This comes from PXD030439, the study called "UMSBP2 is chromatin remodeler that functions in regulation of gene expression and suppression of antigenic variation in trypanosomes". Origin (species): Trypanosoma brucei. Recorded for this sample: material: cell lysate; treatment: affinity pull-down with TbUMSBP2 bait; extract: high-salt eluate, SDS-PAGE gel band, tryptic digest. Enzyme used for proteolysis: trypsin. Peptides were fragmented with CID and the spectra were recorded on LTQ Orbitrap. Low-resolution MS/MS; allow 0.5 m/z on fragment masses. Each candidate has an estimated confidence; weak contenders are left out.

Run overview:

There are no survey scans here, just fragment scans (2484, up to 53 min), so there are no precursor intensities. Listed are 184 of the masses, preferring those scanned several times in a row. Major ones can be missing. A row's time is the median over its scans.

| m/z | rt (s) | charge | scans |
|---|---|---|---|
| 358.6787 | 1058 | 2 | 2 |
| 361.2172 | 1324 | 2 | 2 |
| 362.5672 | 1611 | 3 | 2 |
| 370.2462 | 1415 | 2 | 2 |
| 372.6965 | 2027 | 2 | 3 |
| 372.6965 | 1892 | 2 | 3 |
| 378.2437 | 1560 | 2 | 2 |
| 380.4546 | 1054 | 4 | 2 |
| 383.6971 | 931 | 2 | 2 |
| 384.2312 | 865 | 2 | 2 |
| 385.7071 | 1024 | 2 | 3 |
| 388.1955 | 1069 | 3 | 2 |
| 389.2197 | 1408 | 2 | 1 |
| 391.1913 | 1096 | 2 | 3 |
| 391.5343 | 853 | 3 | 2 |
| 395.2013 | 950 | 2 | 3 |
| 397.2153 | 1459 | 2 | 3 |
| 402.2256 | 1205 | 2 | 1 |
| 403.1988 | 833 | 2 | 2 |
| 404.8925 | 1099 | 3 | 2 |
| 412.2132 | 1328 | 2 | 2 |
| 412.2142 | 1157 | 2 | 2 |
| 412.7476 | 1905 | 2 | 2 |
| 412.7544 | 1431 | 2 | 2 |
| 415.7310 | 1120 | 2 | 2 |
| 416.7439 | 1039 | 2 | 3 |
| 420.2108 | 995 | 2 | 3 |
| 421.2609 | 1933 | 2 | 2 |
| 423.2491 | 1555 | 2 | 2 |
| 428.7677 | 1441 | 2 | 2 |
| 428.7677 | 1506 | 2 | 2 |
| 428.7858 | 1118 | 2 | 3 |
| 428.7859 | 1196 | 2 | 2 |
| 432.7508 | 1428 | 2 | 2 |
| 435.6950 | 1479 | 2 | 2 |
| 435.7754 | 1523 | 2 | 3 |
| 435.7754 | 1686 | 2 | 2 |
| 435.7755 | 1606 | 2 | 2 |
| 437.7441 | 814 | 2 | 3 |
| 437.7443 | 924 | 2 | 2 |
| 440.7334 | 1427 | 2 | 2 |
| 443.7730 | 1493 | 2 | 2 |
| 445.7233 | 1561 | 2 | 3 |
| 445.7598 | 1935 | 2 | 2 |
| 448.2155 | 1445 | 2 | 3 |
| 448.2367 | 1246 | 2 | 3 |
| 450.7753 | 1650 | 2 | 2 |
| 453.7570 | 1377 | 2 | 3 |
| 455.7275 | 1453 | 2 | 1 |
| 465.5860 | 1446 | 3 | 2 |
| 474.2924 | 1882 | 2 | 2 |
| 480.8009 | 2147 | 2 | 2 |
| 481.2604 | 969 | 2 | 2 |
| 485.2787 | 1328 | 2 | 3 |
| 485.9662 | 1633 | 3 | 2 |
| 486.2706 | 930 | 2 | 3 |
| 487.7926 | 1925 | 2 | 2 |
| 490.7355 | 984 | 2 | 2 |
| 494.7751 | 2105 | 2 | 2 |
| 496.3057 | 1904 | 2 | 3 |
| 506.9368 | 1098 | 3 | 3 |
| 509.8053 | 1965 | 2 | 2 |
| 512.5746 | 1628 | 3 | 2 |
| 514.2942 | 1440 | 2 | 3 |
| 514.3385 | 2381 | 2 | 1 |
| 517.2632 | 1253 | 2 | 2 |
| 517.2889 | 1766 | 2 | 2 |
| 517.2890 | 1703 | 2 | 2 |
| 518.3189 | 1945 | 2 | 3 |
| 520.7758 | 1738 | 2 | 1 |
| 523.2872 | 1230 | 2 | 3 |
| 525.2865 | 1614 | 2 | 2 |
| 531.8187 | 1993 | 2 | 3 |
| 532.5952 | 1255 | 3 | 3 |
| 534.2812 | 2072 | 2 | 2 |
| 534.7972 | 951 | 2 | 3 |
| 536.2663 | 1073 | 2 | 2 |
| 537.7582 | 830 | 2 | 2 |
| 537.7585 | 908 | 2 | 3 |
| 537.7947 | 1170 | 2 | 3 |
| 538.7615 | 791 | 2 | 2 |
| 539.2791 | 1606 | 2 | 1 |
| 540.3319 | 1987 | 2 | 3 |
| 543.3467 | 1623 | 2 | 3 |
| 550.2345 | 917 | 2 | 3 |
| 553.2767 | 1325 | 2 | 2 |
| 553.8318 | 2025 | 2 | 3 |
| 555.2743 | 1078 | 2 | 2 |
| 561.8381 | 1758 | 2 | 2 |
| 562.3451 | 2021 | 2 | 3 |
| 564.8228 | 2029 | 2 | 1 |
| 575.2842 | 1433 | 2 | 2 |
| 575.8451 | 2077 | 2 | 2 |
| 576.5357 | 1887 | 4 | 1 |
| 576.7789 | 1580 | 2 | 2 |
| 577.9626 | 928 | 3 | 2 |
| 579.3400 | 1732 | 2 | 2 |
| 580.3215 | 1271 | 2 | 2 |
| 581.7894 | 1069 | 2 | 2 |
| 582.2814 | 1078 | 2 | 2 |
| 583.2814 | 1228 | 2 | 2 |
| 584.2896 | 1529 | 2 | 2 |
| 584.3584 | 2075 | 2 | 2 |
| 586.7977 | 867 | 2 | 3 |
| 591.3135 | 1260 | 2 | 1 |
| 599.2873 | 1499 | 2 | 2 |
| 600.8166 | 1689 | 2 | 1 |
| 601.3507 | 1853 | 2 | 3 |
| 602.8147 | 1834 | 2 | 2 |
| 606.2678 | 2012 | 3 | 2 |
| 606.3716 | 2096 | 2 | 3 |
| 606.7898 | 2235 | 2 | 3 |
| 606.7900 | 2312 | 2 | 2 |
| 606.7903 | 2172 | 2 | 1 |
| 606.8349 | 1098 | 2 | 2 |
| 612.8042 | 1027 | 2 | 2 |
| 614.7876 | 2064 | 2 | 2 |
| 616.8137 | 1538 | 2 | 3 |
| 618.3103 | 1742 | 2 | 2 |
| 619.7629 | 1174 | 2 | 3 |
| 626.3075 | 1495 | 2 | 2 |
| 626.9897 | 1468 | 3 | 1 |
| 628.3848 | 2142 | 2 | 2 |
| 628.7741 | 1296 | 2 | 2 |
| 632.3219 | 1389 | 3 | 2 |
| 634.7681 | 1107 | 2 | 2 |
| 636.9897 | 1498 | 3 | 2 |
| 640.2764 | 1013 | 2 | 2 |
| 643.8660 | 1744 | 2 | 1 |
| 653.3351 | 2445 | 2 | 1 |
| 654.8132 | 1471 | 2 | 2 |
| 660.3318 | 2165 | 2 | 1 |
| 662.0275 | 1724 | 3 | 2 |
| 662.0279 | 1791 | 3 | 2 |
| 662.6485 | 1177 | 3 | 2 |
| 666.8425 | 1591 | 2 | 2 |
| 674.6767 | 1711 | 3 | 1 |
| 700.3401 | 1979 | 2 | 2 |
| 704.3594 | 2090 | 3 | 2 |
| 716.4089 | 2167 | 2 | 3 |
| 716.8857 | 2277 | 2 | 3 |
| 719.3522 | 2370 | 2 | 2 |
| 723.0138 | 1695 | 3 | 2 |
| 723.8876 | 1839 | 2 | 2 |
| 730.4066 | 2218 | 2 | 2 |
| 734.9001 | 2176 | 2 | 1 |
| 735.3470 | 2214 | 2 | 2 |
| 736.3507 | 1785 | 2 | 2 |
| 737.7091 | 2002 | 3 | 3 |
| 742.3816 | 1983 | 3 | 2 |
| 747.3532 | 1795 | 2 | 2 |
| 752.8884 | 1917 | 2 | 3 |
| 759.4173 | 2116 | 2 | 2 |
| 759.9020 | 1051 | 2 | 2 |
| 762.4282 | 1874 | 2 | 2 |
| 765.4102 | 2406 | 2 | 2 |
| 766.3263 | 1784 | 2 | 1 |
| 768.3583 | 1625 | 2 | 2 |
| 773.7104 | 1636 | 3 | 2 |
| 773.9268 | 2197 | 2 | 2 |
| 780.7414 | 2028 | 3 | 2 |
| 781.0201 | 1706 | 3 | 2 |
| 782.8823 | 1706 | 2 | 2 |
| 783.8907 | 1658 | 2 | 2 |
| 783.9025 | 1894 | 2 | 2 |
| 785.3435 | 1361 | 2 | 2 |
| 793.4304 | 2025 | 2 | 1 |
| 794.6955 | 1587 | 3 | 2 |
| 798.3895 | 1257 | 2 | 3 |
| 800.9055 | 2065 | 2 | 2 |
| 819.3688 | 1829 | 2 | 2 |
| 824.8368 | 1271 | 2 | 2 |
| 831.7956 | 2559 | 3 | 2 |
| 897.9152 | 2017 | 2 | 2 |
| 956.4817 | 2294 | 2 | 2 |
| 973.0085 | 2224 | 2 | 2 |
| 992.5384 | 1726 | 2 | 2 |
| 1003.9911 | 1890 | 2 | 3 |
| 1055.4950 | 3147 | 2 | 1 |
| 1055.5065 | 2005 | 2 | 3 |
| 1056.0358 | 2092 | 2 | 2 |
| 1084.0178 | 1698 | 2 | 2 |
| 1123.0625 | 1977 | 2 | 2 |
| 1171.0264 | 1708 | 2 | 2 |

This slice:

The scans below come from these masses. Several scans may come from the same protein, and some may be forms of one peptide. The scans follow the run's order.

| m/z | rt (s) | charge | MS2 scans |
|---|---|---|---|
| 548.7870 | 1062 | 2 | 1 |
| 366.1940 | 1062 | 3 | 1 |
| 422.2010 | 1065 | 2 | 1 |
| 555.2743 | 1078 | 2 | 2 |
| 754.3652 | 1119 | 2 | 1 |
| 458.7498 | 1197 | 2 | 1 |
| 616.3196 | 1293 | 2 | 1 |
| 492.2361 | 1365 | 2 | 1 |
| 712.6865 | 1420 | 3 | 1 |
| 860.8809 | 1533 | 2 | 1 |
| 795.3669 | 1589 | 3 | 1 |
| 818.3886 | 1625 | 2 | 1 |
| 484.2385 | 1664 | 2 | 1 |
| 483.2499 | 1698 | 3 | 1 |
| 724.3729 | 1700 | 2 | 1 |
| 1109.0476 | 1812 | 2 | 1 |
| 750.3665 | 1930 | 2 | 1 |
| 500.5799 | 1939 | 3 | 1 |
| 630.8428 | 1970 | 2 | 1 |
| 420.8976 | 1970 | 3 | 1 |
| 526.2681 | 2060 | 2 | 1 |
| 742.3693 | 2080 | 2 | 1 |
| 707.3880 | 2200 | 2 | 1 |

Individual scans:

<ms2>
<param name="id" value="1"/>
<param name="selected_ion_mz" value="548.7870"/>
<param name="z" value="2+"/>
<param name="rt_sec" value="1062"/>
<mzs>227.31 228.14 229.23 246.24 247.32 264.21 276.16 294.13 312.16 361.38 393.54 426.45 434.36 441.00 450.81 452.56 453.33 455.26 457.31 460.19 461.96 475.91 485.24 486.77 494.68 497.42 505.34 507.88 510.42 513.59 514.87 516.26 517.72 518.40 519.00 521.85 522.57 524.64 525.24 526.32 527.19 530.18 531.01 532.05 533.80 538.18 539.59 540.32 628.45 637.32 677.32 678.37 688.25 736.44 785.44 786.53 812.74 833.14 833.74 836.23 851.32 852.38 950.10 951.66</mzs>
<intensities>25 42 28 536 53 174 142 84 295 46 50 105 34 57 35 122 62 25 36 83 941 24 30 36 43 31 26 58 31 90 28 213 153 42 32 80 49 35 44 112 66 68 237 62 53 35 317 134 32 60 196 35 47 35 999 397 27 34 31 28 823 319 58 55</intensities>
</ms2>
Assignments:
228.14: y2-H2O
246.24: y2
294.13: b3-H2O
312.16: b3
361.38: y3
426.45: b8++
460.19: y4
461.96: y8++
539.59: precursor-H2O++
637.32: b6
688.25: y6
736.44: b7
785.44: y7
786.53: y7 isotope
851.32: b8
852.38: b8 isotope
Proposed peptide: SSHPVEVDVK - very strong

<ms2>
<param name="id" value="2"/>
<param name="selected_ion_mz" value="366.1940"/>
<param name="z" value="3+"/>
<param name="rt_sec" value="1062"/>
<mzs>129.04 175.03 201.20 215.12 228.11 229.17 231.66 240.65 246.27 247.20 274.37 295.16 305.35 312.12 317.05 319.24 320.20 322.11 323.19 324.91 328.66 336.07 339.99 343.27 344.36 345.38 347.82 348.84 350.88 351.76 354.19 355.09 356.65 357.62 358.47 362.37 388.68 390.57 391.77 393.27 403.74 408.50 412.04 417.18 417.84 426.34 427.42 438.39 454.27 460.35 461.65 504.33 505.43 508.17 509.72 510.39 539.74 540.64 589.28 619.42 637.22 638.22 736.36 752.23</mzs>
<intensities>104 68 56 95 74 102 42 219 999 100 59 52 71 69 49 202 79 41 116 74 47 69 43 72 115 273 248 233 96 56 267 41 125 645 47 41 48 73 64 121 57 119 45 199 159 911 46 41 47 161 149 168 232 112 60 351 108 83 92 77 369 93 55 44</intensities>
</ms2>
The same neutral mass as scan 1, in a different charge state and at about the same time. Shared peaks include that scan's b3, b6, b7, b8++, y2, y4 and y8++.
Assignments:
129.04: y1-H2O
175.03: b2
229.17: y2-NH3
246.27: y2
312.12: b3
319.24: b6++
343.27: y3-H2O
393.27: y7++
417.18: b8-H2O++
426.34: b8++
460.35: y4
461.65: y8++
505.43: y9++
508.17: b5
589.28: y5
637.22: b6
638.22: b6 isotope
736.36: b7
Proposed peptide: SSHPVEVDVK - very strong

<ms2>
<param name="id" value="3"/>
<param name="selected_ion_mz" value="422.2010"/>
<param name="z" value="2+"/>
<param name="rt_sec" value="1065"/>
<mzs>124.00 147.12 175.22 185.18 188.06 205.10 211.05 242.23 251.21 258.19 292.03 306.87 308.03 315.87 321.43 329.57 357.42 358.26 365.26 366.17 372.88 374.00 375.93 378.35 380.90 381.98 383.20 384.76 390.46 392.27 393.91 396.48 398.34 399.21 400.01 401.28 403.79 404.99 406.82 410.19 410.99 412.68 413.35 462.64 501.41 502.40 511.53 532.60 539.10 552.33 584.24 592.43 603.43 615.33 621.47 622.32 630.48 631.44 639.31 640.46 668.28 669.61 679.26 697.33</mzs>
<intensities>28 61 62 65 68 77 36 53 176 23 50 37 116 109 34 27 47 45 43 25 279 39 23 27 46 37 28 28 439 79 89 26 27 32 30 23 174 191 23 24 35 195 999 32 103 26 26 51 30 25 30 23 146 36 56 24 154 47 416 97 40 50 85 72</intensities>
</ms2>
Assignments:
147.12: y1
205.10: b2
242.23: y2-H2O
292.03: b3
393.91: y6++
413.35: precursor-H2O++
552.33: y4
584.24: b5
639.31: y5
640.46: y5 isotope
679.26: b6-H2O
697.33: b6
Proposed peptide: GM[Oxidation]SEYLK - moderate

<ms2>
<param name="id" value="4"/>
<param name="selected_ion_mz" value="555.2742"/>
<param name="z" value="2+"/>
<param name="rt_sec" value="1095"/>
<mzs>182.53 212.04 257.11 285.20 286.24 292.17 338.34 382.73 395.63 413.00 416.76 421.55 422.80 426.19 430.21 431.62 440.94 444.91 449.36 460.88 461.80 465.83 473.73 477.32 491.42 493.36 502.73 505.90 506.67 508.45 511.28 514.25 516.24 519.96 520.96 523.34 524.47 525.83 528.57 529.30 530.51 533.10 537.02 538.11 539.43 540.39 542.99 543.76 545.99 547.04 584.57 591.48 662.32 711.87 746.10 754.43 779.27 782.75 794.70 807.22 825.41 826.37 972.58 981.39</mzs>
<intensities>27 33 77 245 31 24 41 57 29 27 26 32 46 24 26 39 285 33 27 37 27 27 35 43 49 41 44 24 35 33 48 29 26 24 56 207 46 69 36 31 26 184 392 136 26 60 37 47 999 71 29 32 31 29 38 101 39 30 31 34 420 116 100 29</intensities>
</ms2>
Assignments:
257.11: a2
285.20: b2
338.34: b3-H2O
516.24: y5-H2O
545.99: precursor-H2O++
591.48: y6
754.43: y7
825.41: y8
826.37: y8 isotope
972.58: y9
Proposed peptide: HFAYGNATTK - strong

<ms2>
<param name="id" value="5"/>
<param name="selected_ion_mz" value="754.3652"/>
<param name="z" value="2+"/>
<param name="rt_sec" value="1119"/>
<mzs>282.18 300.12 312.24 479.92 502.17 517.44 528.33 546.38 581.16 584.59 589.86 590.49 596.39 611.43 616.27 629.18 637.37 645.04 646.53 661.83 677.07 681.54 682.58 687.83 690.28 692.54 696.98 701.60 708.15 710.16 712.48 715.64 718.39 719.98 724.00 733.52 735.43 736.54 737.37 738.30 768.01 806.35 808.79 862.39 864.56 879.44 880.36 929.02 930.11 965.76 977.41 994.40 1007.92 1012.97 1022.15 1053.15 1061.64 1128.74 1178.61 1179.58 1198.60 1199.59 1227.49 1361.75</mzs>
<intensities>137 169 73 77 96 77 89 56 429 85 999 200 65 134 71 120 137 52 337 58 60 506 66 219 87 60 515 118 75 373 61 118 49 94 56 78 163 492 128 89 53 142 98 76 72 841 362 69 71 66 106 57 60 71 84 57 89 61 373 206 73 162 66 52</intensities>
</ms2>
Assignments:
312.24: b3-H2O
584.59: y4
589.86: y10++
611.43: b6-H2O
629.18: b6
637.37: y11-H2O++
646.53: y11++
681.54: y5 or b12++
687.83: y12-H2O++
696.98: y12++
862.39: y7-NH3
879.44: y7
880.36: y7 isotope
977.41: y8-NH3
994.40: y8
1061.64: b10
1178.61: y10
1179.58: y10 isotope
1198.60: b11
1361.75: b12
Proposed peptide: DTLPSDPTPHHYK - very strong

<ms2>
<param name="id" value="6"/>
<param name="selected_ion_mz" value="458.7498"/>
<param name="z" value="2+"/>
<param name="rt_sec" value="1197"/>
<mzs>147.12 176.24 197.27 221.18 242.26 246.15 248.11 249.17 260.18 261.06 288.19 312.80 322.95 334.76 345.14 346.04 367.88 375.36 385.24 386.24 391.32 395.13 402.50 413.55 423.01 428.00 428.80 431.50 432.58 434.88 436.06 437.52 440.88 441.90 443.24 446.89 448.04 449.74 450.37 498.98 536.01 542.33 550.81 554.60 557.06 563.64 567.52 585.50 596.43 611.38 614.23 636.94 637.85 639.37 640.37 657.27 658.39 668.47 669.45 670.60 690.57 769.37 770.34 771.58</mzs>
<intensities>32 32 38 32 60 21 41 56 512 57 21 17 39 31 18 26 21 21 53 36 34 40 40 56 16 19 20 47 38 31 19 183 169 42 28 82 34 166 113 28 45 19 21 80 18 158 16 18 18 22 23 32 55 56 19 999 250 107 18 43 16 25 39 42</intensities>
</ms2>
Assignments:
147.12: y1
221.18: a2
242.26: y2-H2O
249.17: b2
260.18: y2
288.19: b3-H2O
375.36: y3
443.24: b4
449.74: precursor-H2O++
611.38: y5
639.37: b6-H2O
640.37: b6-H2O isotope
657.27: b6
658.39: b6 isotope
668.47: y6
669.45: y6 isotope
769.37: y7
770.34: b7
Proposed peptide: FTGHVDIK - very strong

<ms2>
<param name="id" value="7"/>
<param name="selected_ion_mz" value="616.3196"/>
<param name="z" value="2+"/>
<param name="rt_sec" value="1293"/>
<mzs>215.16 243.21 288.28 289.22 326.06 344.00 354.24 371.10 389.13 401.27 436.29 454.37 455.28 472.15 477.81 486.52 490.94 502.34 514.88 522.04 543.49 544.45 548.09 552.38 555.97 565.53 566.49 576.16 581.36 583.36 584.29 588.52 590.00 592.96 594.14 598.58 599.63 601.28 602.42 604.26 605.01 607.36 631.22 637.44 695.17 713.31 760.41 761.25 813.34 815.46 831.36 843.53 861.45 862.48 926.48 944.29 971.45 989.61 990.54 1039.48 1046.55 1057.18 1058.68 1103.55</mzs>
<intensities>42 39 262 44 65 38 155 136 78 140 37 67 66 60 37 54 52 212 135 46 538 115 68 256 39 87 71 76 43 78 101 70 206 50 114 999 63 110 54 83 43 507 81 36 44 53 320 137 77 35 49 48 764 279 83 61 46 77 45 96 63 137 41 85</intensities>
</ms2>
Assignments:
215.16: a4
243.21: b4
288.28: y2
354.24: b5-NH3
371.10: b5
401.27: y3
472.15: b6
502.34: y4
514.88: y9-H2O++
543.49: y10-H2O++
552.38: y10++
583.36: b7-H2O
584.29: b7-NH3
601.28: b7
602.42: b7 isotope
607.36: precursor-H2O++
631.22: y5
713.31: b8-NH3
760.41: y6
761.25: y6 isotope
813.34: b9-H2O
831.36: b9
843.53: y7-H2O
861.45: y7
862.48: y7 isotope
926.48: b10-H2O
944.29: b10
971.45: y8-H2O
989.61: y8
990.54: y8 isotope
1039.48: b11-H2O
1046.55: y9
1103.55: y10
Proposed peptide: GAGGQTEETIIR - very strong

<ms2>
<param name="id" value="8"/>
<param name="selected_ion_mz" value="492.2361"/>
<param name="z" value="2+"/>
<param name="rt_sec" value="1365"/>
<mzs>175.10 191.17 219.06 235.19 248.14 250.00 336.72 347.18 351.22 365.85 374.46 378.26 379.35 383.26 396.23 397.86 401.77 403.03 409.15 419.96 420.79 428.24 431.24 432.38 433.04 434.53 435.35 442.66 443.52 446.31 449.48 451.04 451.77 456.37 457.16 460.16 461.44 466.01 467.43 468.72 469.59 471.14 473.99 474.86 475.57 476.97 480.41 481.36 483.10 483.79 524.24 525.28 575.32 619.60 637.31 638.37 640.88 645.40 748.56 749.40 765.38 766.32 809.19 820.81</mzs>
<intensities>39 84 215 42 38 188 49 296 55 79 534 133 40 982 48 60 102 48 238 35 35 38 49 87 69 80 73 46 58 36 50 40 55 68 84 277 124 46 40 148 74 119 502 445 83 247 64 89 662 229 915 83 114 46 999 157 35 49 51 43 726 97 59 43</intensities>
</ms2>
Assignments:
175.10: y1
191.17: a2
219.06: b2
347.18: b3
383.26: y6++
409.15: y3
460.16: b4
483.10: precursor-H2O++
524.24: y4
525.28: y4 isotope
575.32: b5
637.31: y5
638.37: y5 isotope
645.40: b6-NH3
765.38: y6
766.32: y6 isotope
Proposed peptide: AFQLDSM[Oxidation]R - very strong

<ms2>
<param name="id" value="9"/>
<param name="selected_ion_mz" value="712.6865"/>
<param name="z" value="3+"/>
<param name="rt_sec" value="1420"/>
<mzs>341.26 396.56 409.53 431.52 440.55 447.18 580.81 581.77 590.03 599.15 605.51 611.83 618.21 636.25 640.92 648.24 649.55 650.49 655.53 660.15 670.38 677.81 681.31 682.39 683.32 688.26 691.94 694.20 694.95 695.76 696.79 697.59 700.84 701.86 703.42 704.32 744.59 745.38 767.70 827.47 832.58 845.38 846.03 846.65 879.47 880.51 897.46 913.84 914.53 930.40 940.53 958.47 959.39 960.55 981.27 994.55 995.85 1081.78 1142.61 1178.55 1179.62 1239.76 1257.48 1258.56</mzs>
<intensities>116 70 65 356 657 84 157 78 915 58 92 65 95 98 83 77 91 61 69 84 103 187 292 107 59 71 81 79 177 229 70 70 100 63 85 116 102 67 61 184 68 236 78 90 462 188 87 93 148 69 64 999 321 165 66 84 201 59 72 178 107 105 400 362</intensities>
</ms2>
Compared with scan 5, this peptide measures about 628.32 Da heavier. The peaks in common include scan 5's y7, y8, y10 and y10++. Shifted by that mass: that scan's b6 to 1257.48 (b11 here).
Assignments:
341.26: y5++
431.52: y11+++
440.55: y7++
447.18: y3
580.81: y10-H2O++
590.03: y10++
636.25: y16+++
677.81: b12++
681.31: y5
682.39: y5 isotope
832.58: y14++
845.38: b7 or b15++
879.47: y7
880.51: y7 isotope
913.84: b16++
940.53: b8-H2O
958.47: b8
959.39: b8 isotope
994.55: y8
1142.61: b10
1178.55: y10
1179.62: y10 isotope
1257.48: b11
1258.56: b11 isotope
Proposed peptide: [Acetyl]-STIERDTLPSDPTPHHYK - very strong

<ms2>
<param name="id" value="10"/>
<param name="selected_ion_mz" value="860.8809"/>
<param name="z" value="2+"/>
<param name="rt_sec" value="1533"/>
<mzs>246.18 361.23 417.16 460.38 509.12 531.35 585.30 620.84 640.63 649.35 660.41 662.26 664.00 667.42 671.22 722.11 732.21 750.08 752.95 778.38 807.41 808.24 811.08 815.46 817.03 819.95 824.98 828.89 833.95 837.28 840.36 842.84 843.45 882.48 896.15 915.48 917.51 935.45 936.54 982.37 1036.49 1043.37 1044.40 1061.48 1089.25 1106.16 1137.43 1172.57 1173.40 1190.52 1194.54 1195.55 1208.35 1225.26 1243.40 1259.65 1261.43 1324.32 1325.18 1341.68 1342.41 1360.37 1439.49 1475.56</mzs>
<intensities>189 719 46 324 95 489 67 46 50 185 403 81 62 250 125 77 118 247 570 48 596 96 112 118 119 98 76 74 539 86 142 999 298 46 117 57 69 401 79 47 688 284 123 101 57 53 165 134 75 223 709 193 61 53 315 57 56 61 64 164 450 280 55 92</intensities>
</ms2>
Assignments:
246.18: y2
361.23: y3
460.38: y4
509.12: b4-H2O
531.35: y5
660.41: y6
671.22: y12++
752.95: y13++
807.41: y7
808.24: y7 isotope
917.51: y8-H2O
935.45: y8
936.54: y8 isotope
1036.49: y9
1043.37: b9-H2O
1061.48: b9
1137.43: y10
1172.57: b10-H2O
1190.52: b10
1194.54: y11
1195.55: y11 isotope
1261.43: b11
1341.68: y12
1475.56: b13
Proposed peptide: ESYM[Oxidation]GTTQFEAVDAR - very strong

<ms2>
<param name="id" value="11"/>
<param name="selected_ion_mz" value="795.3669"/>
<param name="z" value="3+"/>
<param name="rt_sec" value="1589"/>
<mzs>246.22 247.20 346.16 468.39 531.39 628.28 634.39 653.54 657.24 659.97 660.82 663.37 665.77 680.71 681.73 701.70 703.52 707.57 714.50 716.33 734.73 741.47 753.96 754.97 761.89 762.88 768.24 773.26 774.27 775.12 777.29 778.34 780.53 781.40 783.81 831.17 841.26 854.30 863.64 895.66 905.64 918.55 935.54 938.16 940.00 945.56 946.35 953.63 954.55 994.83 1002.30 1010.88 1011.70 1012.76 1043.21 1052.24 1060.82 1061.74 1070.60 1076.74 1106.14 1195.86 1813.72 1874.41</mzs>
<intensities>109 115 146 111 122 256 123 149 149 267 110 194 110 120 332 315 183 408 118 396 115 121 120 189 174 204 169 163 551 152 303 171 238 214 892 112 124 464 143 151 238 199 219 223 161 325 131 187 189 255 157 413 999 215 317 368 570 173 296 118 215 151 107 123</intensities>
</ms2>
Assignments:
659.97: y6
660.82: y6 isotope
665.77: b12-H2O++
707.57: y19+++
716.33: b13-H2O++
854.30: b15-NH3++ or b15-H2O++
953.63: y17++ or b17-H2O++
1010.88: y18++
1043.21: b9
1060.82: y19++ or b19-H2O++
Proposed peptide: YTVN[Deamidated]GKESYM[Oxidation]GTTQFEAVDAR - moderate

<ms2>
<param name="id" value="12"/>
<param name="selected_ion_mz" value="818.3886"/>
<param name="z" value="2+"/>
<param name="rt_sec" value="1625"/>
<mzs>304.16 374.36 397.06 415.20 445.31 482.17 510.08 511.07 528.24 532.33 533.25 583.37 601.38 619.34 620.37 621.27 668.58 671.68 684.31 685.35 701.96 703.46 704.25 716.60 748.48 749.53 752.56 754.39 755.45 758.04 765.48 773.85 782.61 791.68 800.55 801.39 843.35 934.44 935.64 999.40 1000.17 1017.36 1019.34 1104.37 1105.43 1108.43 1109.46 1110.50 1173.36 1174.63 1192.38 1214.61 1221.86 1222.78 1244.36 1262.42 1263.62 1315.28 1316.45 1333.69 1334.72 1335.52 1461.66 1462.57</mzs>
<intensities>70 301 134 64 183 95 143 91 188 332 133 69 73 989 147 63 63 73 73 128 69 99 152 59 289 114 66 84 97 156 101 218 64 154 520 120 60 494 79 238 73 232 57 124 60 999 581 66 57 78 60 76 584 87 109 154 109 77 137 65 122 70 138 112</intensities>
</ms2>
Assignments:
374.36: y3
397.06: b4-H2O
415.20: b4
445.31: y4
528.24: b5
532.33: y5
533.25: y5 isotope
601.38: y6-H2O
619.34: y6
620.37: y6 isotope
684.31: b6-H2O
703.46: y13++
748.48: y7
749.53: y7 isotope
934.44: y9
999.40: b9-H2O
1017.36: b9
1104.37: b10
1105.43: b10 isotope
1108.43: y10
1109.46: y10 isotope
1173.36: b11-H2O
1221.86: y11
1222.78: y11 isotope
1262.42: b12
1333.69: b13
1334.72: y12
1461.66: b14
1462.57: b14 isotope
Proposed peptide: ETALLC[Propionamide]DAESSAAQR - strong

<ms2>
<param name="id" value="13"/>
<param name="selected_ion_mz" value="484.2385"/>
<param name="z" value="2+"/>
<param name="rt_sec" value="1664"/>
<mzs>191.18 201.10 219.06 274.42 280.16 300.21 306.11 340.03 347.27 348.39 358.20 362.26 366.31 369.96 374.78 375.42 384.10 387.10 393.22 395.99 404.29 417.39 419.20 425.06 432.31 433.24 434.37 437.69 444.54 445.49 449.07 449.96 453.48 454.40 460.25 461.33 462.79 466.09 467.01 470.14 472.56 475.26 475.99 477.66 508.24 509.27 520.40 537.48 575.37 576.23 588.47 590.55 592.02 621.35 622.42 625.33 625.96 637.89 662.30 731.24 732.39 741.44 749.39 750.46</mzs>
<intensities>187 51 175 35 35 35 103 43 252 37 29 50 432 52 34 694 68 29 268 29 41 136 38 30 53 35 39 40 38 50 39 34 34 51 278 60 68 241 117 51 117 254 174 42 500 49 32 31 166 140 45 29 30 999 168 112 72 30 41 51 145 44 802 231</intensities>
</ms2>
Relative to scan 8, the neutral mass is about 16.00 Da lighter. Recurring here: scan 8's b2, b3, b4 and b5. Moved by the same mass, divided by the ion's charge: that scan's y3 to 393.22, y4 to 508.24, y5 to 621.35, y6 to 749.39, y6++ to 375.42.
Assignments:
191.18: a2
201.10: b2-H2O
219.06: b2
306.11: y2
347.27: b3
366.31: y6-H2O++
375.42: y6++
393.22: y3
432.31: a4
460.25: b4
461.33: b4 isotope
475.26: precursor-H2O++
508.24: y4
509.27: y4 isotope
575.37: b5
621.35: y5
622.42: y5 isotope
662.30: b6
732.39: y6-NH3
749.39: y6
750.46: y6 isotope
Proposed peptide: AFQLDSMR - very strong

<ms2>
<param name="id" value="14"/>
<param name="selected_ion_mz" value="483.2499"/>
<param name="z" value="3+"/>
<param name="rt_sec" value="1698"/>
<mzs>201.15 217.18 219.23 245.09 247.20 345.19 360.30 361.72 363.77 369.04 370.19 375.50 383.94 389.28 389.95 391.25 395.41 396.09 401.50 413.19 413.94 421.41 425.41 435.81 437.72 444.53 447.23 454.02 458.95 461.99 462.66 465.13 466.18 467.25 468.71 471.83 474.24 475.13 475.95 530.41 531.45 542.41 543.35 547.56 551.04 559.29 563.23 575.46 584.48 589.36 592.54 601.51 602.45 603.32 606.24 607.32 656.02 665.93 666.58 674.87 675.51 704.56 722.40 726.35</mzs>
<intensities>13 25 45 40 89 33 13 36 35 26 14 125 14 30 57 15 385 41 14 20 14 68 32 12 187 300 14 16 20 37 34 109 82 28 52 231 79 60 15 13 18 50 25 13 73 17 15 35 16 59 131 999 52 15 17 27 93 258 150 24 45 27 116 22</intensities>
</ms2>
Assignments:
219.23: a2
247.20: b2
345.19: y3
363.77: y6++
395.41: y10-H2O+++
474.24: y4
551.04: y9++
589.36: y5
601.51: y10++
665.93: y11-H2O++
674.87: y11++
722.40: b6
726.35: y6
Proposed peptide: VFTQFVHDEVAR - very strong

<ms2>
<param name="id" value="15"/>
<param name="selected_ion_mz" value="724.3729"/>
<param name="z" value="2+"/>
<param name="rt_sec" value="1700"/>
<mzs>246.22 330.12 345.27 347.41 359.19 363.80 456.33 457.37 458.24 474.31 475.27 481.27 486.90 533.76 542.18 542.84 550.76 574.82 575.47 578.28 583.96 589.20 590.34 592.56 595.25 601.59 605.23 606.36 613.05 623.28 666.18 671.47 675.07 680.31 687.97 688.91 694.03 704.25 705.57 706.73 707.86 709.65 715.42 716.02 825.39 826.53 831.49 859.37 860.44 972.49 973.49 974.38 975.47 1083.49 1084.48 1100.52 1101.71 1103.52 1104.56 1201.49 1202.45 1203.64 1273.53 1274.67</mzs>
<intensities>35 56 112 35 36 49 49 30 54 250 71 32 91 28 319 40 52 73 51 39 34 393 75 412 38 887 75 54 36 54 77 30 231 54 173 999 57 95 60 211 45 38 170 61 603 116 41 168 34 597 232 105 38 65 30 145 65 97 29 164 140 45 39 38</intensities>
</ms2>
The same neutral mass as scan 14, at another charge and at about the same time. The peaks in common include that scan's y3, y4, y5, y6++, y9++, y10++ and y11++.
Assignments:
246.22: y2
330.12: b3-H2O
345.27: y3
363.80: y6++
456.33: y4-H2O
458.24: b4-H2O
474.31: y4
475.27: y4 isotope
486.90: y8++
550.76: y9++
589.20: y5
590.34: y5 isotope
595.25: a5
601.59: y10++
605.23: b5-H2O
623.28: b5
675.07: y11++
704.25: b6-H2O
715.42: precursor-H2O++
825.39: y7
826.53: y7 isotope
831.49: a7
859.37: b7
860.44: b7 isotope
972.49: y8
973.49: y8 isotope
1083.49: y9-NH3
1084.48: y9-NH3 isotope
1100.52: y9
1101.71: y9 isotope
1103.52: b9
1104.56: b9 isotope
1201.49: y10
1273.53: b11
1274.67: b11 isotope
Proposed peptide: VFTQFVHDEVAR - very strong

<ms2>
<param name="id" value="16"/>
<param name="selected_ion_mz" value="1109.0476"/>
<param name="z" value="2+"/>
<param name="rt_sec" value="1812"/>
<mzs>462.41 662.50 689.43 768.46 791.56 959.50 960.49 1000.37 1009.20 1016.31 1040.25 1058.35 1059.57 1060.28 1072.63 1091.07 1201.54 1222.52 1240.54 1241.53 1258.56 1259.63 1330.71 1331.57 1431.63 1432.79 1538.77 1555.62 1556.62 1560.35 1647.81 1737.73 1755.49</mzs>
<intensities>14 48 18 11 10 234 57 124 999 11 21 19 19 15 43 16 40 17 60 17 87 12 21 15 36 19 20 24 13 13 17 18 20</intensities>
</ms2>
Assignments:
662.50: y6
959.50: y9
1000.37: y20-H2O++ or y20-NH3++
1009.20: y20++
1072.63: y10
1201.54: y11
1240.54: b13-H2O
1241.53: b13-H2O isotope
1258.56: b13
1259.63: b13 isotope
1330.71: y12
1331.57: y12 isotope
1431.63: y13
1432.79: y13 isotope
1555.62: b16
1556.62: b16 isotope
Proposed peptide: VTPGGSASETEELPAESISLDK - very strong

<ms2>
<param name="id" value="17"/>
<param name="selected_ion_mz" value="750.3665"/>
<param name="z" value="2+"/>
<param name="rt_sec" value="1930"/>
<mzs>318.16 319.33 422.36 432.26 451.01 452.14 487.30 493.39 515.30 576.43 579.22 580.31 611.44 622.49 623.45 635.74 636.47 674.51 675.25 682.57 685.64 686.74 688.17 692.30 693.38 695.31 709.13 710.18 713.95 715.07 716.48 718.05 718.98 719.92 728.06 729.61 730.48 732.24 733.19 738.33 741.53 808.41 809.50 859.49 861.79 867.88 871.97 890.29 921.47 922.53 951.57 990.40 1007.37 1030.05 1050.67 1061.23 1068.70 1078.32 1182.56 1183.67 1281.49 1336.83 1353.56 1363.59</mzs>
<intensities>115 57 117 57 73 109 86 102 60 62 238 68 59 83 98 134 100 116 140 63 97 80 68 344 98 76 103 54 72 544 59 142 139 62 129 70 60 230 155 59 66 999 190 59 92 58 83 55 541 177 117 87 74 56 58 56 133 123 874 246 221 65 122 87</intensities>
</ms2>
Assignments:
318.16: b3
422.36: y3
432.26: b4
493.39: y4
579.22: b5
580.31: b5 isotope
622.49: y5
675.25: b6-NH3
692.30: b6
693.38: b6 isotope
732.24: b7-NH3
741.53: precursor-H2O++
808.41: y7
809.50: y7 isotope
921.47: y8
922.53: y8 isotope
990.40: b9-NH3
1007.37: b9
1182.56: y10
1183.67: y10 isotope
1281.49: y11
1353.56: b12
Proposed peptide: M[Oxidation]AVNFIGEEAFQK - very strong

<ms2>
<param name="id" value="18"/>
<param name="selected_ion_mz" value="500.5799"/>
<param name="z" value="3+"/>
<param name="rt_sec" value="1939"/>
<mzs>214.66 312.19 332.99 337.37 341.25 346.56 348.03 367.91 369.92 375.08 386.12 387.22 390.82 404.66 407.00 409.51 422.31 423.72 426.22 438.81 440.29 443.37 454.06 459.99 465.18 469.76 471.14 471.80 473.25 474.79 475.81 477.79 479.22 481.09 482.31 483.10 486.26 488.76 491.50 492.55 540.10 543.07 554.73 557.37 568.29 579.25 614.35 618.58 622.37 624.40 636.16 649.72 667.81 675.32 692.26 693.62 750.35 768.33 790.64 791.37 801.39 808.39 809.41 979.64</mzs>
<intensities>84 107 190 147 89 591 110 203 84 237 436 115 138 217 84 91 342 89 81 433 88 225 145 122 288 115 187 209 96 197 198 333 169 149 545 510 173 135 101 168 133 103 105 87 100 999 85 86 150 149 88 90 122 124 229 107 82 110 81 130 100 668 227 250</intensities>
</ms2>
Same neutral mass as scan 17, at another charge and at about the same time. Shared peaks include scan 17's b5, b6, y3, y5 and y7.
Assignments:
346.56: b6++
404.66: y7++
422.31: y3
579.25: b5
622.37: y5
692.26: b6
808.39: y7
809.41: y7 isotope
Proposed peptide: M[Oxidation]AVNFIGEEAFQK - strong

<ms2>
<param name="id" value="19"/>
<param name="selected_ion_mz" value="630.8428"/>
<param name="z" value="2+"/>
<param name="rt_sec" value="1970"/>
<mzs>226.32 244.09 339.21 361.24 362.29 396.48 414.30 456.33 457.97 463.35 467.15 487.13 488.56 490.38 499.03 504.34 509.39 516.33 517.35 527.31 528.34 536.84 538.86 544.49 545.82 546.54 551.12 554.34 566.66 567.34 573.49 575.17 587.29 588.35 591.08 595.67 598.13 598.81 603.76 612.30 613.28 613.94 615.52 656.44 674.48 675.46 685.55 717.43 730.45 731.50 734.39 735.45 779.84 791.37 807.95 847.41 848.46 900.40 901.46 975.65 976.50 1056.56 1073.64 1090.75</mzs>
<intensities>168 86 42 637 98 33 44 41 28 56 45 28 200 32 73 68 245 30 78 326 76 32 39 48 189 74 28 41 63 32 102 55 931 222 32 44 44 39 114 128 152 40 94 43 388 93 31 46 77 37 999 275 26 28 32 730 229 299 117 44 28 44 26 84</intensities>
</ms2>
Assignments:
361.24: y2
362.29: y2 isotope
414.30: b4
488.56: y7++
490.38: y3
509.39: b5-H2O
527.31: b5
528.34: b5 isotope
545.82: y8++
587.29: y4
588.35: y4 isotope
656.44: b6-H2O
674.48: b6
675.46: b6 isotope
717.43: y5-NH3
734.39: y5
735.45: y5 isotope
847.41: y6
848.46: y6 isotope
900.40: b8
901.46: b8 isotope
975.65: y7
976.50: y7 isotope
1073.64: y8-NH3
1090.75: y8
Proposed peptide: AVDKLFPEWR - very strong

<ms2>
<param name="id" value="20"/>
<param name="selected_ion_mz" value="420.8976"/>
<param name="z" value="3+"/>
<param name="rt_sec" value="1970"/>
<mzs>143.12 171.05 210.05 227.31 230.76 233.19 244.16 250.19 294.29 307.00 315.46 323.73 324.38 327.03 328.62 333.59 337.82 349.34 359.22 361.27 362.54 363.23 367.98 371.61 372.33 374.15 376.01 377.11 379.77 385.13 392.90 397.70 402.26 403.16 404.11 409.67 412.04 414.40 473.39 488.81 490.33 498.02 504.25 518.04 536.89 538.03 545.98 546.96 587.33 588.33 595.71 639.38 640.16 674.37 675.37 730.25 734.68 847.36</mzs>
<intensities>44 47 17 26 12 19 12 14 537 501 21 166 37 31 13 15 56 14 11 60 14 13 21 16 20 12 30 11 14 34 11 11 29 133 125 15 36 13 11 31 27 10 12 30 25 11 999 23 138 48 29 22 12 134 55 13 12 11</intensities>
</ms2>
Same neutral mass as scan 19, at another charge and at about the same time. Shared peaks include scan 19's b6, y2, y3, y4 and y8++.
Assignments:
143.12: a2
171.05: b2
294.29: y4++
337.82: b6++
361.27: y2
367.98: y5++
490.33: y3
536.89: y8-H2O++
545.98: y8++
587.33: y4
588.33: y4 isotope
674.37: b6
675.37: b6 isotope
Proposed peptide: AVDKLFPEWR - very strong

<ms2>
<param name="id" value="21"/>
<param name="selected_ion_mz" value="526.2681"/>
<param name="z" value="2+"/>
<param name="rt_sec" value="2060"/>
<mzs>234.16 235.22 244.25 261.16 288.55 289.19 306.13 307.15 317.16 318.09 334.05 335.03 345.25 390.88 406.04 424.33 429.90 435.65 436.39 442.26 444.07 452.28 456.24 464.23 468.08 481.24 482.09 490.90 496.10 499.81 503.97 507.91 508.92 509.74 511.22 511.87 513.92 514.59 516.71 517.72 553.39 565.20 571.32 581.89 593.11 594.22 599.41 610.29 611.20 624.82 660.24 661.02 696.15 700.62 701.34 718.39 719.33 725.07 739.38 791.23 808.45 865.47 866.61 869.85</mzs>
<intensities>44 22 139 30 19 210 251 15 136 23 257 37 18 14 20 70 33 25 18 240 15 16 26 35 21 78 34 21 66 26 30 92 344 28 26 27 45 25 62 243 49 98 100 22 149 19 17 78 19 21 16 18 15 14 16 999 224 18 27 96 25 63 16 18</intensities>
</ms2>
Assignments:
244.25: y2
306.13: a2
317.16: b2-NH3
334.05: b2
345.25: y3
442.26: y4
481.24: b3
482.09: b3 isotope
553.39: y5-H2O
571.32: y5
610.29: b4
611.20: b4 isotope
718.39: y6
719.33: y6 isotope
808.45: b6
865.47: y7
866.61: y7 isotope
Proposed peptide: WFFEPTPK - very strong

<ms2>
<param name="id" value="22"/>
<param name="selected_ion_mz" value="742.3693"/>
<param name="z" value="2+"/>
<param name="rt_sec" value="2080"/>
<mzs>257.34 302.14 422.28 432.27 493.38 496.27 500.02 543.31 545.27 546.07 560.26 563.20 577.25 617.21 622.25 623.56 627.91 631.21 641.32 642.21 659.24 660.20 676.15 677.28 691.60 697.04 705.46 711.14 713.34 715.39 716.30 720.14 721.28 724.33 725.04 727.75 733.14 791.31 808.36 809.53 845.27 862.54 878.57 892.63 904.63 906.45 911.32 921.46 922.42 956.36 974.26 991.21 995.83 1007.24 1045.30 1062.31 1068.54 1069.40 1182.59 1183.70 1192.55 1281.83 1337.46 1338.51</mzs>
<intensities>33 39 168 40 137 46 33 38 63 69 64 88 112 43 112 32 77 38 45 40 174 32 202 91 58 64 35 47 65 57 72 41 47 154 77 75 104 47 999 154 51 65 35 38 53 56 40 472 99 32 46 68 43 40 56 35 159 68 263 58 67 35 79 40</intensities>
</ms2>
Compared with scan 18, the neutral mass is about 15.99 Da lighter. Recurring here: that scan's y3, y5 and y7. Moved by the same mass: scan 18's b5 to 563.20, b6 to 676.15.
Assignments:
302.14: b3
422.28: y3
493.38: y4
545.27: b5-H2O
546.07: b5-NH3
563.20: b5
622.25: y5
641.32: y11++
659.24: b6-NH3
660.20: b6-NH3 isotope
676.15: b6
677.28: b6 isotope
715.39: b7-H2O
716.30: b7-NH3
791.31: y7-NH3
808.36: y7
809.53: y7 isotope
845.27: b8-NH3
862.54: b8
921.46: y8
922.42: y8 isotope
974.26: b9-NH3
1045.30: b10-NH3
1062.31: b10
1068.54: y9
1069.40: y9 isotope
1182.59: y10
1183.70: y10 isotope
1192.55: b11-NH3
1337.46: b12
1338.51: b12 isotope
Proposed peptide: MAVNFIGEEAFQK - very strong

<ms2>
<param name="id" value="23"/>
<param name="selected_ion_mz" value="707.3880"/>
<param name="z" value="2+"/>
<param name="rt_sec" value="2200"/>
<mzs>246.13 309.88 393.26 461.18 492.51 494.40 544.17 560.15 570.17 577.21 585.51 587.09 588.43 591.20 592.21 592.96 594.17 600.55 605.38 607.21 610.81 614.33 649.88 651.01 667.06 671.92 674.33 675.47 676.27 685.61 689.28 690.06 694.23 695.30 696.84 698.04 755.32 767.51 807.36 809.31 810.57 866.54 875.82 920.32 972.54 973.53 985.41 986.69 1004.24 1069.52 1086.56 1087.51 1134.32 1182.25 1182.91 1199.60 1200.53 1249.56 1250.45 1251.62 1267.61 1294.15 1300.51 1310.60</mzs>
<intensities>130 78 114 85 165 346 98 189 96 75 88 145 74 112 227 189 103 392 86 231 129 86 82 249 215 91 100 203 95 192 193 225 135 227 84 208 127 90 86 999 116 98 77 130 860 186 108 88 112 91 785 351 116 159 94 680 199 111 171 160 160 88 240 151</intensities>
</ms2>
Assignments:
246.13: y2
309.88: b3-H2O
393.26: y3
494.40: y4
577.21: a5
588.43: b5-NH3
600.55: y10++
605.38: b5
607.21: y5
651.01: y11++
674.33: b6-H2O
807.36: b7
809.31: y7
920.32: b8
972.54: y8
973.53: y8 isotope
1069.52: y9-NH3
1086.56: y9
1087.51: y9 isotope
1199.60: y10
1200.53: y10 isotope
1249.56: b11-H2O
1267.61: b11
1300.51: y11
Proposed peptide: ITLNYSDLTFVK - very strong

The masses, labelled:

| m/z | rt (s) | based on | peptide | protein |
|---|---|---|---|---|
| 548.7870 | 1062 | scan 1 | SSHPVEVDVK | Aminopeptidase (Q386F5) |
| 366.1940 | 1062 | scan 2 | SSHPVEVDVK | Aminopeptidase (Q386F5) |
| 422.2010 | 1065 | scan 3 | GM[Oxidation]SEYLK (uncertain) | Aminopeptidase (Q386F5), if the peptide is right |
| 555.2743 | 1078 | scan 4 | HFAYGNATTK | Aminopeptidase (Q386F5) |
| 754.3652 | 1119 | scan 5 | DTLPSDPTPHHYK | Aminopeptidase (Q386F5) |
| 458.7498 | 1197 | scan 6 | FTGHVDIK | Aminopeptidase (Q386F5) |
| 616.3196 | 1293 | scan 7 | GAGGQTEETIIR | Aminopeptidase (Q386F5) |
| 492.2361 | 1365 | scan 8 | AFQLDSM[Oxidation]R | Aminopeptidase (Q386F5) |
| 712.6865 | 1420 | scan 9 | [Acetyl]-STIERDTLPSDPTPHHYK | Aminopeptidase (Q386F5) |
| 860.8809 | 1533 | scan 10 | ESYM[Oxidation]GTTQFEAVDAR | Aminopeptidase (Q386F5) |
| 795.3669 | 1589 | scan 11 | YTVN[Deamidated]GKESYM[Oxidation]GTTQFEAVDAR (uncertain) | Aminopeptidase (Q386F5), if the peptide is right |
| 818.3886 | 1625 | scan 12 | ETALLC[Propionamide]DAESSAAQR | Aminopeptidase (Q386F5) |
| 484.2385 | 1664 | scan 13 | AFQLDSMR | Aminopeptidase (Q386F5) |
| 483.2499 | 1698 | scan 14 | VFTQFVHDEVAR | Aminopeptidase (Q386F5) |
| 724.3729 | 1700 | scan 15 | VFTQFVHDEVAR | Aminopeptidase (Q386F5) |
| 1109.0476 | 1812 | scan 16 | VTPGGSASETEELPAESISLDK | Aminopeptidase (Q386F5) |
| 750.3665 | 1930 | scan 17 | M[Oxidation]AVNFIGEEAFQK | Aminopeptidase (Q386F5) |
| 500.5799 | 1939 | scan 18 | M[Oxidation]AVNFIGEEAFQK | Aminopeptidase (Q386F5) |
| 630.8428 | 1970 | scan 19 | AVDKLFPEWR | Aminopeptidase (Q386F5) |
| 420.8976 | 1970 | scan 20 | AVDKLFPEWR | Aminopeptidase (Q386F5) |
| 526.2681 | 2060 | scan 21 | WFFEPTPK | Aminopeptidase (Q386F5) |
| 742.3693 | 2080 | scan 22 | MAVNFIGEEAFQK | Aminopeptidase (Q386F5) |
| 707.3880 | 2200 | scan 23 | ITLNYSDLTFVK | Aminopeptidase (Q386F5) |

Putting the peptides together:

- Scans 1, 2, 4, 5, 6, 7, 8, 9, 10, 12, 13, 14, 15, 16, 17, 18, 19, 20, 21, 22 and 23: 15 peptides of Aminopeptidase (Tb11.02.1070, Q386F5). These scans cover residues 2-19, 31-38, 48-59, 62-83, 128-142, 187-194, 220-231, 292-306, 348-387, 410-422 and 430-439 of its 871 residues. Scans 3 and 11 may belong here too.